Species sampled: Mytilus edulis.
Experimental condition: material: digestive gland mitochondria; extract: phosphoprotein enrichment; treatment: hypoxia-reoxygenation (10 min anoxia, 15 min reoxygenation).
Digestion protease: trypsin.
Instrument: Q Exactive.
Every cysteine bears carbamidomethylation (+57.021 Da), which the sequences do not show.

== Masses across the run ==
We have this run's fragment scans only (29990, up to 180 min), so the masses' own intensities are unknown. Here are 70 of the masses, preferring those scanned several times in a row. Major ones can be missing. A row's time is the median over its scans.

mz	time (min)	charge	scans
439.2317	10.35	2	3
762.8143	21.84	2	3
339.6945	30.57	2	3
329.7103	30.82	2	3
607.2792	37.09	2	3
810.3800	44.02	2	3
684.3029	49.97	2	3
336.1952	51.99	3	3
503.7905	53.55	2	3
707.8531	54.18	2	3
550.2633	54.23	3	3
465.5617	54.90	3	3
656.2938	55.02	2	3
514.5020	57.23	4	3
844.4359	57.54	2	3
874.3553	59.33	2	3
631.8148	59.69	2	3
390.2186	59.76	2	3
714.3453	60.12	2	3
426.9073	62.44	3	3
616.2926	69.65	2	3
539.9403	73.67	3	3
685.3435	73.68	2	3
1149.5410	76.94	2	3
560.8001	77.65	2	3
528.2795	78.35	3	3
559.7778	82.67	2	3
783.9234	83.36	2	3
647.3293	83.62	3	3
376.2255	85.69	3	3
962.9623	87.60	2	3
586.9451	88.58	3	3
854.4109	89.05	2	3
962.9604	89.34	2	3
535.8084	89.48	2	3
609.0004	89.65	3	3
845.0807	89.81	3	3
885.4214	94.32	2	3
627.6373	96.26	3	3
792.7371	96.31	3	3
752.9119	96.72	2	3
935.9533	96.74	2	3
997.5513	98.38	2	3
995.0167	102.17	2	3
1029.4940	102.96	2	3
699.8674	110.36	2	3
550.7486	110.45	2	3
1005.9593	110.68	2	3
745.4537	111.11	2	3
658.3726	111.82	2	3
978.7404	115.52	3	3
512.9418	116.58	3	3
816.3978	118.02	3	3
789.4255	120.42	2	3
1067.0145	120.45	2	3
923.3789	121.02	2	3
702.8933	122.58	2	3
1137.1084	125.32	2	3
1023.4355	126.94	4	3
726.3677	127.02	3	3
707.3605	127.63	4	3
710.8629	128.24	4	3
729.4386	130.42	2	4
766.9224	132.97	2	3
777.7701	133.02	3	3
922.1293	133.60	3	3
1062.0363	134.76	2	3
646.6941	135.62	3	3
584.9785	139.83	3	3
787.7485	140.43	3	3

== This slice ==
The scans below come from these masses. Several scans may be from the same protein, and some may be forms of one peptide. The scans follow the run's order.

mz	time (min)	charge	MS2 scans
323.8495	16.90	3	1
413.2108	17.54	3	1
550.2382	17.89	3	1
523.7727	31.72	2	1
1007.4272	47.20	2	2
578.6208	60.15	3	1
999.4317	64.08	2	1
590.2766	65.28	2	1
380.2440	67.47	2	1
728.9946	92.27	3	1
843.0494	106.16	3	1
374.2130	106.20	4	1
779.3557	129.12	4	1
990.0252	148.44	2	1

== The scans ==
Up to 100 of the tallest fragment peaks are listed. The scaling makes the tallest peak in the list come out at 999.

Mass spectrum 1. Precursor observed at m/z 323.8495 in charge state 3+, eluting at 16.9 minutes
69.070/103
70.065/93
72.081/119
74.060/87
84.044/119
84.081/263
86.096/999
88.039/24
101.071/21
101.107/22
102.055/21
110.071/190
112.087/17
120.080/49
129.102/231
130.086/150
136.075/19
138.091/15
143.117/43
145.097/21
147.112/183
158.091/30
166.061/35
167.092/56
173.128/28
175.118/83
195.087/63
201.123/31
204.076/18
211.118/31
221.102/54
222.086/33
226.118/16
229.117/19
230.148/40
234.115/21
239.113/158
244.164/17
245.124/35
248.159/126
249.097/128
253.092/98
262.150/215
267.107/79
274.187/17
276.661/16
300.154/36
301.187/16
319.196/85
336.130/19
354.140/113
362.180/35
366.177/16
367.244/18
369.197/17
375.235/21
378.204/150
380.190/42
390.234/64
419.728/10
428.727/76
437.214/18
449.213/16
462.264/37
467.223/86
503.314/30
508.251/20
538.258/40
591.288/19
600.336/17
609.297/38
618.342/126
Fragment ions: 74.060: y(1)++ | 84.081: imm. K-NH3 | 86.096: imm. L/I | 88.039: imm. D | 101.107: imm. K | 110.071: imm. H | 129.102: y(1)-H2O | 130.086: y(1)-NH3 | 147.112: y(1) | 201.123: int(DL-CO) | 211.118: int(TH-CO) | 221.102: int(TH-H2O) | 229.117: int(DL) | 230.148: y(2)-H2O | 234.115: b(4)++ | 239.113: int(TH) | 248.159: y(2) | 253.092: int(HD) | 300.154: int(DLA) | 301.187: y(3)-H2O | 319.196: y(3) | 336.130: int(THD-H2O) | 354.140: int(THD) | 366.177: int(HDL) | 369.197: y(7)-H2O++ | 378.204: y(7)++ | 390.234: y(4) | 428.727: y(8)++ | 437.214: int(HDLA) | 449.213: b(4)-H2O | 467.223: b(4) | 503.314: y(5) | 600.336: y(6)-H2O | 618.342: y(6)
Peptide call: ITHDLAATK [confident, 99%]

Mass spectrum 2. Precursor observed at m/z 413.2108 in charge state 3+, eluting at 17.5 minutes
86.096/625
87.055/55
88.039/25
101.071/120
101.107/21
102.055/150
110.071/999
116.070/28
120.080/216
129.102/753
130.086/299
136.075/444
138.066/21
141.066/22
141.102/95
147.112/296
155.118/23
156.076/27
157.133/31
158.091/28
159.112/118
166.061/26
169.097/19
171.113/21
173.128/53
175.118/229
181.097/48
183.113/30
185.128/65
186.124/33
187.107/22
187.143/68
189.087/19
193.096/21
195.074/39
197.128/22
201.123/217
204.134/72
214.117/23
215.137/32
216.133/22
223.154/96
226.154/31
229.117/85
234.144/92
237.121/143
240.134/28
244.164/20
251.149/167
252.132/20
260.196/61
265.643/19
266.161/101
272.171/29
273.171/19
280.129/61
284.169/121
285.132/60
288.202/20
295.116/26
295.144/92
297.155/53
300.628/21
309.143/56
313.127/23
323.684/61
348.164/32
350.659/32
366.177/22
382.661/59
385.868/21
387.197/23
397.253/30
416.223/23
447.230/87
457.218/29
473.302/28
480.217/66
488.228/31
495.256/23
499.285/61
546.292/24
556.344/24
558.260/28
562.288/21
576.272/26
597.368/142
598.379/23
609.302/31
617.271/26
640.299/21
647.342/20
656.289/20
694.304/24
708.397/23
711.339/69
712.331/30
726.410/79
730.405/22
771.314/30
Fragment ions: 86.096: imm. L/I | 87.055: imm. N | 88.039: imm. D | 101.107: imm. K | 110.071: imm. H | 129.102: y(1)-H2O | 130.086: y(1)-NH3 | 147.112: y(1) | 223.154: a(2) | 251.149: b(2) | 260.196: y(2) | 300.628: b(5)-NH3++ | 309.143: b(5)++ | 348.164: b(3)-H2O | 366.177: b(3) | 382.661: b(6)++ | 473.302: y(4) | 480.217: b(4) | 556.344: y(5)-CH4SO | 617.271: b(5)
Peptide call: HLDNHM[+15.9949]VNIK selected as M+1 [confident, 99%]

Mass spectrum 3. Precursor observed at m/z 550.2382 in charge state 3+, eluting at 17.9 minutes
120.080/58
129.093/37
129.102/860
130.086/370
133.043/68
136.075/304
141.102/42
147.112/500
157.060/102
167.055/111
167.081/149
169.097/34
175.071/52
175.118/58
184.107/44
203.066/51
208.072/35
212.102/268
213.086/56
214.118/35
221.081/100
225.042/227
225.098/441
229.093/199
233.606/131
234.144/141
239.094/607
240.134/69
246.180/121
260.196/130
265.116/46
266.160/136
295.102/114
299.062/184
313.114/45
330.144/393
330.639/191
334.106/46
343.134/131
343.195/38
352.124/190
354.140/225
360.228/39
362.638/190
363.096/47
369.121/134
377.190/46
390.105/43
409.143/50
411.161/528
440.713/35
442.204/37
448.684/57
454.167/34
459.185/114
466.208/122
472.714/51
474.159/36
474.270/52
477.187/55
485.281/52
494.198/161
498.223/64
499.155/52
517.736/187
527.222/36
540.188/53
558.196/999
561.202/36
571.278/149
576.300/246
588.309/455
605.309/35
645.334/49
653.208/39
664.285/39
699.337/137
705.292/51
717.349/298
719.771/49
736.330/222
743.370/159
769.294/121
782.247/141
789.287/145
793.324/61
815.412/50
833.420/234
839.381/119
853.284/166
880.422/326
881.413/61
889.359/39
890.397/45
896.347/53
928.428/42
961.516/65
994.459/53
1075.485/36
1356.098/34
Fragment ions: 129.102: y(1)-H2O | 130.086: y(1)-NH3 | 136.075: imm. Y | 147.112: y(1) | 225.098: b(2) | 246.180: y(2) | 334.106: int(EGM[+15.9949]) | 343.134: int(NNN) | 343.195: y(3)-NH3 | 354.140: b(3) | 360.228: y(3) | 411.161: b(4) | 440.713: y(7)++ | 442.204: int(NNNV) | 474.270: y(4) | 494.198: b(5)-CH4SO | 540.188: b(5)-H2O | 558.196: b(5) | 571.278: y(5)-NH3 | 588.309: y(5) | 699.337: y(6)-H2O | 705.292: b(7)-CH4SO | 717.349: y(6) | 769.294: b(7) | 880.422: y(7) | 994.459: y(8)
Peptide call: SHEGM[+15.9949]PNYENNNVK [confident, 99%]

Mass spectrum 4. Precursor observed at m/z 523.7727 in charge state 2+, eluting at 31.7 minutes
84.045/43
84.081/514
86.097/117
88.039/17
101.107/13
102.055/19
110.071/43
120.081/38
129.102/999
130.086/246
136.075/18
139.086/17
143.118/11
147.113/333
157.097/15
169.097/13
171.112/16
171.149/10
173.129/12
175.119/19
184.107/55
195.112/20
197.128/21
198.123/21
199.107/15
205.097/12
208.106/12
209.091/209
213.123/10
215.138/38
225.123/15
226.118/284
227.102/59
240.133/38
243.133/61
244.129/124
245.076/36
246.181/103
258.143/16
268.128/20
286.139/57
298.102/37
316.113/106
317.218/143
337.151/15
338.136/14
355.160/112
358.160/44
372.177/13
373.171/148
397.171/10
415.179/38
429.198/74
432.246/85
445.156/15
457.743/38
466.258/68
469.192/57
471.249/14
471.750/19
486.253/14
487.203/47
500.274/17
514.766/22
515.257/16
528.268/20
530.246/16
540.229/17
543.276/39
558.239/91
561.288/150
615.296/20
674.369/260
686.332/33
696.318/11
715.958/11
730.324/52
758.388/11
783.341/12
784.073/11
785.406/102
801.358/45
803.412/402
Fragment ions: 84.045: imm. E-H2O | 84.081: imm. K-NH3 | 86.097: imm. L/I | 88.039: imm. D | 101.107: imm. K | 102.055: imm. E | 129.102: y(1)-H2O | 130.086: y(1)-NH3 | 143.118: int(LG-CO) | 147.113: y(1) | 157.097: int(GV) | 171.112: int(LG) | 215.138: int(EL-CO) | 225.123: int(EL-H2O) | 226.118: b(3)-H2O | 243.133: int(EL) | 244.129: b(3) | 245.076: int(DE) | 268.128: int(GVE-H2O) | 286.139: int(GVE) | 317.218: y(3) | 355.160: b(4)-H2O | 358.160: int(ELD) | 373.171: b(4) | 415.179: int(DELG) | 471.249: y(9)-H2O++ | 486.253: b(5) | 487.203: int(ELDE) | 514.766: parent-H2O++ | 515.257: parent-NH3++ | 543.276: y(5)-H2O | 561.288: y(5) | 674.369: y(6) | 730.324: b(7) | 785.406: y(7)-H2O | 803.412: y(7)
Peptide call: SGVELDELGK [fairly confident, 90%]; else SGVELEDLGK [doubtful, 5%]
These differ by one swap of neighbours.

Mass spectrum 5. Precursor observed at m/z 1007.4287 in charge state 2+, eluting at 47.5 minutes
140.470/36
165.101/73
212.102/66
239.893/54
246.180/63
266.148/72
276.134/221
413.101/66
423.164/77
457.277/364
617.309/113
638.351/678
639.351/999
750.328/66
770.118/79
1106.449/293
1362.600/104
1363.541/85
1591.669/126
Fragment ions: 246.180: y(2) | 276.134: b(2) | 423.164: b(3) | 457.277: y(4) | 617.309: y(5) | 1106.449: y(9) | 1362.600: y(11) | 1591.669: y(13)
Peptide call: FQM[+15.9949]TQQQVCDDCPNVK [fairly confident, 90%]

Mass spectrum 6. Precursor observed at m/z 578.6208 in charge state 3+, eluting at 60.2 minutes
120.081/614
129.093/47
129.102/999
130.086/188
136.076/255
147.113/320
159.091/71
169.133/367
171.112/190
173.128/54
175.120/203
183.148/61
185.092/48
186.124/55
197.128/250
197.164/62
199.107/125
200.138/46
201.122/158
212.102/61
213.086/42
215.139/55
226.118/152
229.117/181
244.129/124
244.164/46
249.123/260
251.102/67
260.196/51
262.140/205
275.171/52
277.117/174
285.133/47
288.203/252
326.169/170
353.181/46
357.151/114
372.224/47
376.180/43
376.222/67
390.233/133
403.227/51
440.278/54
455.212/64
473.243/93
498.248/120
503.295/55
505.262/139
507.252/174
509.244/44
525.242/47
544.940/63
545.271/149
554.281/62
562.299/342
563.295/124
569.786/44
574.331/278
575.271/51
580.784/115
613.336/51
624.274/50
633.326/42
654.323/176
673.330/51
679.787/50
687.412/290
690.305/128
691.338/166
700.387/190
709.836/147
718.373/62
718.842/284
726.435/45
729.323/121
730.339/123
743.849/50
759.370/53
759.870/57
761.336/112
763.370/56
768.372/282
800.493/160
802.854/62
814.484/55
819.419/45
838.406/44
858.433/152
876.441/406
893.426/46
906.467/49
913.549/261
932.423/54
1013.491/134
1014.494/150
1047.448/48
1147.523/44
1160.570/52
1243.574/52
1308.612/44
Fragment ions: 120.081: imm. F | 129.102: y(1)-H2O | 130.086: y(1)-NH3 | 147.113: y(1) | 171.112: a(2) | 199.107: b(2) | 244.129: y(2)-H2O | 262.140: y(2) | 326.169: int(PVE) | 372.224: y(3)-H2O | 390.233: y(3) | 498.248: y(9)-H2O++ | 505.262: y(4) | 507.252: y(9)++ | 544.940: y(14)+++ | 580.784: y(10)++ | 654.323: y(11)++ | 709.836: y(12)-H2O++ | 718.373: y(6) | 718.842: y(12)++ | 759.370: y(13)-H2O++ | 759.870: y(13)-NH3++ | 768.372: y(13)++ | 819.419: y(7) | 858.433: y(8)-H2O | 876.441: y(8) | 1013.491: y(9) | 1014.494: y(9) isotope | 1160.570: y(10)
Peptide call: TPVEFFHGTNVDKDK [confident, 99%]

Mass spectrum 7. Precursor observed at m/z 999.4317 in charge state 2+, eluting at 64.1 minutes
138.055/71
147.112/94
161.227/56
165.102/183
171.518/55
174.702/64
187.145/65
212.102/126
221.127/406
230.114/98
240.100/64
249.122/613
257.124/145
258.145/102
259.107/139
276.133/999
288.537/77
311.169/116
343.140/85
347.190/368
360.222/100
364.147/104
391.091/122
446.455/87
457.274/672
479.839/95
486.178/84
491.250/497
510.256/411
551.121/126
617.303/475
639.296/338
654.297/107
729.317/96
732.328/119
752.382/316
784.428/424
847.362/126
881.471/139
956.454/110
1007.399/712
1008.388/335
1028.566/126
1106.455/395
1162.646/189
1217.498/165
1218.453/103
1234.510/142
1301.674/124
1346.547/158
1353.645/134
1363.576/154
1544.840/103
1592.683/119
Against scan 5, this peptide measures about 15.99 Da lighter. Recurring here: scan 5's b(2), y(4), y(5) and y(9).
Fragment ions: 147.112: y(1) | 259.107: b(2)-NH3 | 276.133: b(2) | 311.169: int(PNV) | 360.222: y(3) | 391.091: int(CDD) | 457.274: y(4) | 551.121: int(CDDC) | 617.303: y(5) | 732.328: y(6) | 847.362: y(7) | 1106.455: y(9) | 1217.498: y(10)-NH3 | 1234.510: y(10)
Peptide call: FQMTQQQVCDDCPNVK [confident, 99%]

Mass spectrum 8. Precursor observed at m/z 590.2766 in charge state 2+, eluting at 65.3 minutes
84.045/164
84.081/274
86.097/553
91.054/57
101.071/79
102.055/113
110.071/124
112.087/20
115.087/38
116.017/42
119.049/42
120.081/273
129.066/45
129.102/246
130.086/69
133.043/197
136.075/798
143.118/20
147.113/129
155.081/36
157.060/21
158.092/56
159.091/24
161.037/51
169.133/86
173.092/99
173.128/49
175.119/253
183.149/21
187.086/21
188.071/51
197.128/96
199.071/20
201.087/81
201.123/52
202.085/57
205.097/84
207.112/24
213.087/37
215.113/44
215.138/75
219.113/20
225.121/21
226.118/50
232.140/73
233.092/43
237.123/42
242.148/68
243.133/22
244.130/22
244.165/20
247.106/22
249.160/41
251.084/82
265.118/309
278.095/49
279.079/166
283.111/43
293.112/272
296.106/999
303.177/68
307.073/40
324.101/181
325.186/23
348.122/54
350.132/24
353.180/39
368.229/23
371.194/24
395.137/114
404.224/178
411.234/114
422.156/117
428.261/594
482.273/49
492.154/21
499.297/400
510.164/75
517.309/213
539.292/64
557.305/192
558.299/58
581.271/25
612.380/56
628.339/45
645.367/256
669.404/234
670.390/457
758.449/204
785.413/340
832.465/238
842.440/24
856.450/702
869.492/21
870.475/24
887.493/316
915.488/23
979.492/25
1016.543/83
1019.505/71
Fragment ions: 84.045: imm. E-H2O | 86.097: imm. L/I | 102.055: imm. E | 112.087: imm. R-NH3 | 133.043: a(1) | 136.075: imm. Y | 158.092: y(1)-NH3 | 169.133: int(PV-CO) | 175.119: y(1) | 197.128: int(PV) | 215.113: y(2)-NH3 | 215.138: int(LE-CO) | 225.121: int(LE-H2O) | 232.140: y(2) | 243.133: int(LE) | 296.106: a(2) | 324.101: b(2) | 350.132: int(YAD) | 395.137: b(3) | 411.234: y(4)-NH3 | 428.261: y(4) | 492.154: b(4)-H2O | 510.164: b(4) | 539.292: y(5)-H2O | 557.305: y(5) | 581.271: parent-H2O++ | 670.390: y(6) | 785.413: y(7) | 856.450: y(8) | 1019.505: y(9)
Peptide call: CYADLEPVGR [confident, 99%]

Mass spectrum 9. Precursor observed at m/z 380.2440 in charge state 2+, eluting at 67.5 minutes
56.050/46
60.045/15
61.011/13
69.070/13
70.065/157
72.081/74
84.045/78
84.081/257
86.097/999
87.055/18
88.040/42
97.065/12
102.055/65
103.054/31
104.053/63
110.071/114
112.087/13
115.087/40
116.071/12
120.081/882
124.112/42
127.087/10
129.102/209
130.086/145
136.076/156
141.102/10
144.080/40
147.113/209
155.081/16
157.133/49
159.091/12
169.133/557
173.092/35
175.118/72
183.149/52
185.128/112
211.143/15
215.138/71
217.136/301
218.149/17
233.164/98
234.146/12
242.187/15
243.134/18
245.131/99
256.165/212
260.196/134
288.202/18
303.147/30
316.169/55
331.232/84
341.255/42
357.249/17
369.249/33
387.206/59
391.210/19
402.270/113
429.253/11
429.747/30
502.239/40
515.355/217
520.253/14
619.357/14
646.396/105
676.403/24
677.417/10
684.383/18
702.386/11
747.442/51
Fragment ions: 84.081: imm. K-NH3 | 86.097: imm. L/I | 104.053: imm. M | 129.102: y(1)-H2O | 130.086: y(1)-NH3 | 147.113: y(1) | 217.136: a(2) | 242.187: y(2)-H2O | 245.131: b(2) | 256.165: int(LAA) | 260.196: y(2) | 316.169: int(MLA) | 331.232: y(3) | 369.249: int(LAAL) | 387.206: int(MLAA) | 402.270: y(4) | 429.253: b(4) | 515.355: y(5) | 646.396: y(6)
Peptide call: LMLAALK [confident, 99%]

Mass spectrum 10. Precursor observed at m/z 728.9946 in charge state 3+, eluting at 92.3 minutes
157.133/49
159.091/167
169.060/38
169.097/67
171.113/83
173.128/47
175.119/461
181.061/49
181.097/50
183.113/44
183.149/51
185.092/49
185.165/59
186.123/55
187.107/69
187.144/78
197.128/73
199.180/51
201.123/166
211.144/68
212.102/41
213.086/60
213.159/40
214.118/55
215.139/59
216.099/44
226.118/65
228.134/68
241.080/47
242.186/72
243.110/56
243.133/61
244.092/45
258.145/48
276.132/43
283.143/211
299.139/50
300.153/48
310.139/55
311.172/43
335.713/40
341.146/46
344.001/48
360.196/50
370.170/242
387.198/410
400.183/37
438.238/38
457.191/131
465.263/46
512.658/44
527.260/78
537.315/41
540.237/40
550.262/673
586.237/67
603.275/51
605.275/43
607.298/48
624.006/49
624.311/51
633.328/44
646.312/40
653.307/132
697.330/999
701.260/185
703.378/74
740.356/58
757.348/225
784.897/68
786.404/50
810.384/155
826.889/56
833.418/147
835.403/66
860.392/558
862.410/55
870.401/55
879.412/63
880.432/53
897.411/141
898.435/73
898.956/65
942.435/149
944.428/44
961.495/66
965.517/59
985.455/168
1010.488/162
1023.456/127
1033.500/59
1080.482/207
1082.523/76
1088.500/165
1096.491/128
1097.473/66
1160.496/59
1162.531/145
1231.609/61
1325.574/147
Fragment ions: 175.119: y(1) | 185.092: int(PD-CO) | 213.086: int(PD) | 242.186: b(2) | 370.170: y(3)-NH3 | 387.198: y(3) | 457.191: int(PTEE) | 550.262: y(4) | 586.237: int(PTEEE) | 697.330: y(5) | 701.260: int(PTEEED) | 810.384: b(7)-NH3 | 860.392: y(6) | 942.435: b(8) | 1023.456: y(7) | 1080.482: y(8) | 1162.531: b(10)
Peptide call: LKPTEEEDYGYYFYPDR [confident, 99%]

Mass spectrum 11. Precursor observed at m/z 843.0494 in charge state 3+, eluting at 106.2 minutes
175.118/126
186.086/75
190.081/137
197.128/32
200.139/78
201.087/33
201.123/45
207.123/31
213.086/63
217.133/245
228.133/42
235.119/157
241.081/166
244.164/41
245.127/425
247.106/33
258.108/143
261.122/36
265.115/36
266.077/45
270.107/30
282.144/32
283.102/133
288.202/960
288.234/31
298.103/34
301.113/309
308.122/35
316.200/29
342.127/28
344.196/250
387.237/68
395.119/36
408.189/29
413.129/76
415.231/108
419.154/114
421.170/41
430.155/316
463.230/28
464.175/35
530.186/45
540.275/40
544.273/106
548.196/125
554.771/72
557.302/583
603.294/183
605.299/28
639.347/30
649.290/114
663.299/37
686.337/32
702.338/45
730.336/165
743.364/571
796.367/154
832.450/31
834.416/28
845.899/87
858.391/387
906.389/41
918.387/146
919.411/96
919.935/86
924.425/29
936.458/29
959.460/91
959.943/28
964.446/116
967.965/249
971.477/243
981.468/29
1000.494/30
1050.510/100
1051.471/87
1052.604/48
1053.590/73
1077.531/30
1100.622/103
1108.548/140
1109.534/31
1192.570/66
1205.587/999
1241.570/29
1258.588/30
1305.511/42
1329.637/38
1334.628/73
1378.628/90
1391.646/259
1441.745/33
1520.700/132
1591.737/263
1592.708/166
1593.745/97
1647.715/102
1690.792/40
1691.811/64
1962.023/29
Fragment ions: 175.118: y(1) | 186.086: int(GQ) | 201.087: int(AE) | 207.123: int(PH-CO) | 217.133: int(PF-CO) | 235.119: int(PH) | 245.127: int(PF) | 258.108: int(QE) | 261.122: int(YP) | 270.107: int(PGD) | 283.102: b(3)-H2O | 288.202: y(2) | 301.113: b(3) | 344.196: int(PFV) | 408.189: int(YPF) | 413.129: b(4)-NH3 | 415.231: int(PFVA) | 421.170: int(QEY) | 430.155: b(4) | 463.230: int(PHID) | 540.275: y(5)-NH3 | 544.273: int(PFVAE) | 554.771: y(10)++ | 557.302: y(5) | 603.294: y(11)++ | 649.290: int(PHIDGE) | 686.337: y(6) | 743.364: y(7) | 796.367: y(15)++ | 845.899: y(16)++ | 858.391: y(8) | 918.387: b(8)-H2O | 967.965: y(18)++ | 971.477: y(9) | 1205.587: y(11) | 1305.511: b(12)-NH3 | 1334.628: y(12) | 1391.646: y(13) | 1520.700: y(14) | 1591.737: y(15) | 1690.792: y(16)
Peptide call: DGQEYPFVAEGEPHIDGEPGDLR [confident, 99%]

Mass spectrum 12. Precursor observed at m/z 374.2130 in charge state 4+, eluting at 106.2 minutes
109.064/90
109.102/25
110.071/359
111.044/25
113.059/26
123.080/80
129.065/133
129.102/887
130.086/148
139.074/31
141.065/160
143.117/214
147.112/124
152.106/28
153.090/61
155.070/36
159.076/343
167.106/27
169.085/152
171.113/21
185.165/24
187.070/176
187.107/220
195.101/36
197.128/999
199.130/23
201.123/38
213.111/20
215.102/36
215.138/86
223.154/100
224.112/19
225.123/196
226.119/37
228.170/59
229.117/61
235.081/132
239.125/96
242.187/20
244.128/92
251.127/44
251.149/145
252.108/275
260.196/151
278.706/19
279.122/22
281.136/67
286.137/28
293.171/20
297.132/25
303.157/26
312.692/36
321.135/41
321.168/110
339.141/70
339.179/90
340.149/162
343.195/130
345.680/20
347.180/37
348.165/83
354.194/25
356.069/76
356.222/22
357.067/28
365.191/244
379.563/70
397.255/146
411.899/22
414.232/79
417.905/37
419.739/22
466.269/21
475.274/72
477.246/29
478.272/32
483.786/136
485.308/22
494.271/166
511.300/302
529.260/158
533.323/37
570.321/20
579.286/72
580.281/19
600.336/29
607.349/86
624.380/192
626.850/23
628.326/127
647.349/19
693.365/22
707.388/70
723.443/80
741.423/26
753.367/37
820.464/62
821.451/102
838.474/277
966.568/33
Fragment ions: 110.071: imm. H | 129.102: y(1)-H2O | 130.086: y(1)-NH3 | 147.112: y(1) | 199.130: y(3)++ | 215.138: a(2) | 225.123: b(2)-H2O | 242.187: y(2)-H2O | 260.196: y(2) | 286.137: int(DAV) | 312.692: y(5)++ | 340.149: b(3)-H2O | 343.195: int(VKD) | 365.191: int(LNH) | 379.563: y(10)+++ | 397.255: y(3) | 414.232: int(DAVK) | 417.905: y(11)+++ | 419.739: y(7)++ | 475.274: y(8)-NH3++ | 478.272: int(LNHL) | 483.786: y(8)++ | 494.271: y(4)-NH3 | 511.300: y(4) | 533.323: y(9)++ | 607.349: y(5)-NH3 | 624.380: y(5) | 723.443: y(6) | 753.367: b(7)-H2O | 820.464: y(7)-H2O | 821.451: y(7)-NH3 | 838.474: y(7) | 966.568: y(8)
Peptide call: ELDAVKDVLNHLK [confident, 99%]

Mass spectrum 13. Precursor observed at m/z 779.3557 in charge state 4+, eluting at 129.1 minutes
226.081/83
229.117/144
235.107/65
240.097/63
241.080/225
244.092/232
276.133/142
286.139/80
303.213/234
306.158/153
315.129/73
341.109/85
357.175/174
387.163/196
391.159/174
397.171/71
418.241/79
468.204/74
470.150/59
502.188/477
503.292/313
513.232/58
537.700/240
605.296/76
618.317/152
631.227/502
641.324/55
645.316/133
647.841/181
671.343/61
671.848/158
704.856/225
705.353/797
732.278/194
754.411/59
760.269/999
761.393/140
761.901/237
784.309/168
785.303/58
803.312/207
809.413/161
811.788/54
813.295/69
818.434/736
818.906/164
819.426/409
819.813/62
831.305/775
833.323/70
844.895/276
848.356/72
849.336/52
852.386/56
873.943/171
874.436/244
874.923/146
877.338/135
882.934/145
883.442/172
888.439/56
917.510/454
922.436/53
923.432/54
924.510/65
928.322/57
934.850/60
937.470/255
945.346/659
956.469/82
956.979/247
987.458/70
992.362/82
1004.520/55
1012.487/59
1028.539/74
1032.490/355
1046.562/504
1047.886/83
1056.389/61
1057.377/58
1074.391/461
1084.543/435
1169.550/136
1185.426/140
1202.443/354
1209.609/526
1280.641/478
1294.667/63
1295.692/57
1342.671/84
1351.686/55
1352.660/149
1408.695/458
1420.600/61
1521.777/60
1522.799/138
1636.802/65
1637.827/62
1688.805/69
Fragment ions: 226.081: int(NE-H2O) | 229.117: int(DL) | 235.107: int(AY) | 244.092: int(NE) | 276.133: int(QF) | 286.139: int(DLG) | 303.213: y(2) | 315.129: int(EAN) | 357.175: int(QDL) | 387.163: b(3) | 391.159: int(FQD) | 502.188: b(4) | 503.292: y(4) | 537.700: b(9)++ | 605.296: y(10)++ | 618.317: y(5) | 631.227: b(5) | 704.856: y(13)++ | 705.353: y(6) | 732.278: a(6) | 760.269: b(6) | 761.393: y(14)++ | 761.901: y(14)++ isotope | 803.312: a(7) | 813.295: b(7)-H2O | 818.434: y(7) | 818.906: y(15)++ | 831.305: b(7) | 873.943: y(16)-H2O++ | 874.436: y(16)-NH3++ | 882.934: y(16)++ | 883.442: y(16)++ isotope | 917.510: y(8) | 928.322: b(8)-NH3 | 945.346: b(8) | 956.469: y(17)++ | 956.979: y(17)++ isotope | 1028.539: y(9)-H2O | 1056.389: b(9)-H2O | 1057.377: b(9)-NH3 | 1074.391: b(9) | 1185.426: b(10)-NH3 | 1202.443: b(10) | 1209.609: y(10) | 1280.641: y(11) | 1351.686: y(12) | 1408.695: y(13) | 1521.777: y(14) | 1636.802: y(15)
Peptide call: RDDDEEANEQFQDLGAAYEVLSDAEKR selected as M+1 [confident, 99%]

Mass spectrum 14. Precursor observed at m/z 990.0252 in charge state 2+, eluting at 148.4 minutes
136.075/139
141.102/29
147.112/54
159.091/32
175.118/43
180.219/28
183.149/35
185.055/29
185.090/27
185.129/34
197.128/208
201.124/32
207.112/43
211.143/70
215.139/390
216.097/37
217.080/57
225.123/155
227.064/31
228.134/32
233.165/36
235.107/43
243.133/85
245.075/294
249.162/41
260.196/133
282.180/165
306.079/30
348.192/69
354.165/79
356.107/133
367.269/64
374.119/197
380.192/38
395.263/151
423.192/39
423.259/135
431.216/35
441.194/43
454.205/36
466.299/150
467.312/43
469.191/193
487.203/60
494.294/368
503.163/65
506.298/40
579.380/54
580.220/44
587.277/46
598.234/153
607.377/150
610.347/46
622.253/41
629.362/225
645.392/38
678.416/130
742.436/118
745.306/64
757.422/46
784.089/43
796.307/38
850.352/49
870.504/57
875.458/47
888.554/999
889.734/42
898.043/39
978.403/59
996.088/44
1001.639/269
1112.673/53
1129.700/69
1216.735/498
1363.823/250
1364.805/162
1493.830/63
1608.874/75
Fragment ions: 136.075: imm. Y | 147.112: y(1) | 183.149: int(LP-CO) | 185.129: int(LA) | 207.112: int(FS-CO) | 211.143: int(LP) | 215.139: a(2) | 216.097: int(SQ) | 217.080: int(ED-CO) | 225.123: b(2)-H2O | 227.064: int(ED-H2O) | 235.107: int(FS) | 243.133: b(2) | 245.075: int(ED) | 260.196: y(2) | 282.180: int(PLA) | 348.192: int(IAY) | 354.165: b(3)-H2O | 356.107: int(EDE-H2O) | 374.119: int(EDE) | 395.263: int(LPLA) | 423.259: y(3) | 466.299: int(PLAIA) | 469.191: b(4)-H2O | 487.203: b(4) | 494.294: y(4) | 598.234: b(5)-H2O | 607.377: y(5) | 629.362: int(PLAIAY) | 678.416: y(6) | 745.306: b(6)-H2O | 850.352: b(7) | 888.554: y(8) | 978.403: b(8) | 1001.639: y(9) | 1112.673: y(10)-NH3 | 1129.700: y(10) | 1216.735: y(11)
Peptide call: EIEDEFSQLPLAIAYLK [confident, 99%]

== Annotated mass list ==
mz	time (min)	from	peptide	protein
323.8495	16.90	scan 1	ITHDLAATK	PSMC3 (A0A8S3TM25)
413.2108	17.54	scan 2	HLDNHM[+15.9949]VNIK selected as M+1	DNAJB11 (A0A8S3TPG5)
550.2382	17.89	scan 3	SHEGM[+15.9949]PNYENNNVK	DNAJB11 (A0A8S3TPG5)
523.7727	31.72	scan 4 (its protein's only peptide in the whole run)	SGVELDELGK	DZIP3-like HEPN domain-containing protein (A0A8S3VFU4) (rests on one peptide)
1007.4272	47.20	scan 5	FQM[+15.9949]TQQQVCDDCPNVK	DNAJB11 (A0A8S3TPG5)
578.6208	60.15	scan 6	TPVEFFHGTNVDKDK	Uncharacterized protein (A0A8S3SC85)
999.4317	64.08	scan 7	FQMTQQQVCDDCPNVK	DNAJB11 (A0A8S3TPG5)
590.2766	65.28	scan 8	CYADLEPVGR	Mitochondrial inner membrane protease ATP23 (A0A8S3RN14)
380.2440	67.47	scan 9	LMLAALK	Mitochondrial inner membrane protease ATP23 (A0A8S3RN14)
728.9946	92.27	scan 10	LKPTEEEDYGYYFYPDR	Mitochondrial inner membrane protease ATP23 (A0A8S3RN14)
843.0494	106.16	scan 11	DGQEYPFVAEGEPHIDGEPGDLR	DNAJB11 (A0A8S3TPG5)
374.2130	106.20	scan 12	ELDAVKDVLNHLK	Uncharacterized protein (A0A8S3SC85)
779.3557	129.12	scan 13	RDDDEEANEQFQDLGAAYEVLSDAEKR selected as M+1	DNAJB11 (A0A8S3TPG5)
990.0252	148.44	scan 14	EIEDEFSQLPLAIAYLK	Mitochondrial import inner membrane translocase subunit TIM50 (A0A8S3V7C5)

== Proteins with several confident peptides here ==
- Scans 2, 3, 5, 7, 11 and 13: 5 peptides of DNAJB11 (MEDL_48135, A0A8S3TPG5). These scans cover residues 60-86, 186-201, 219-241, 280-289 and 303-316 of its 362 residues.
- Scans 6 and 12: 2 peptides of Uncharacterized protein (MEDL_28422, A0A8S3SC85). These scans cover residues 400-414 and 471-483 of its 589 residues.
- Scans 8, 9 and 10: 3 peptides of Mitochondrial inner membrane protease ATP23 (MEDL_23764, A0A8S3RN14). These scans cover residues 23-39, 90-96 and 235-244 of its 270 residues.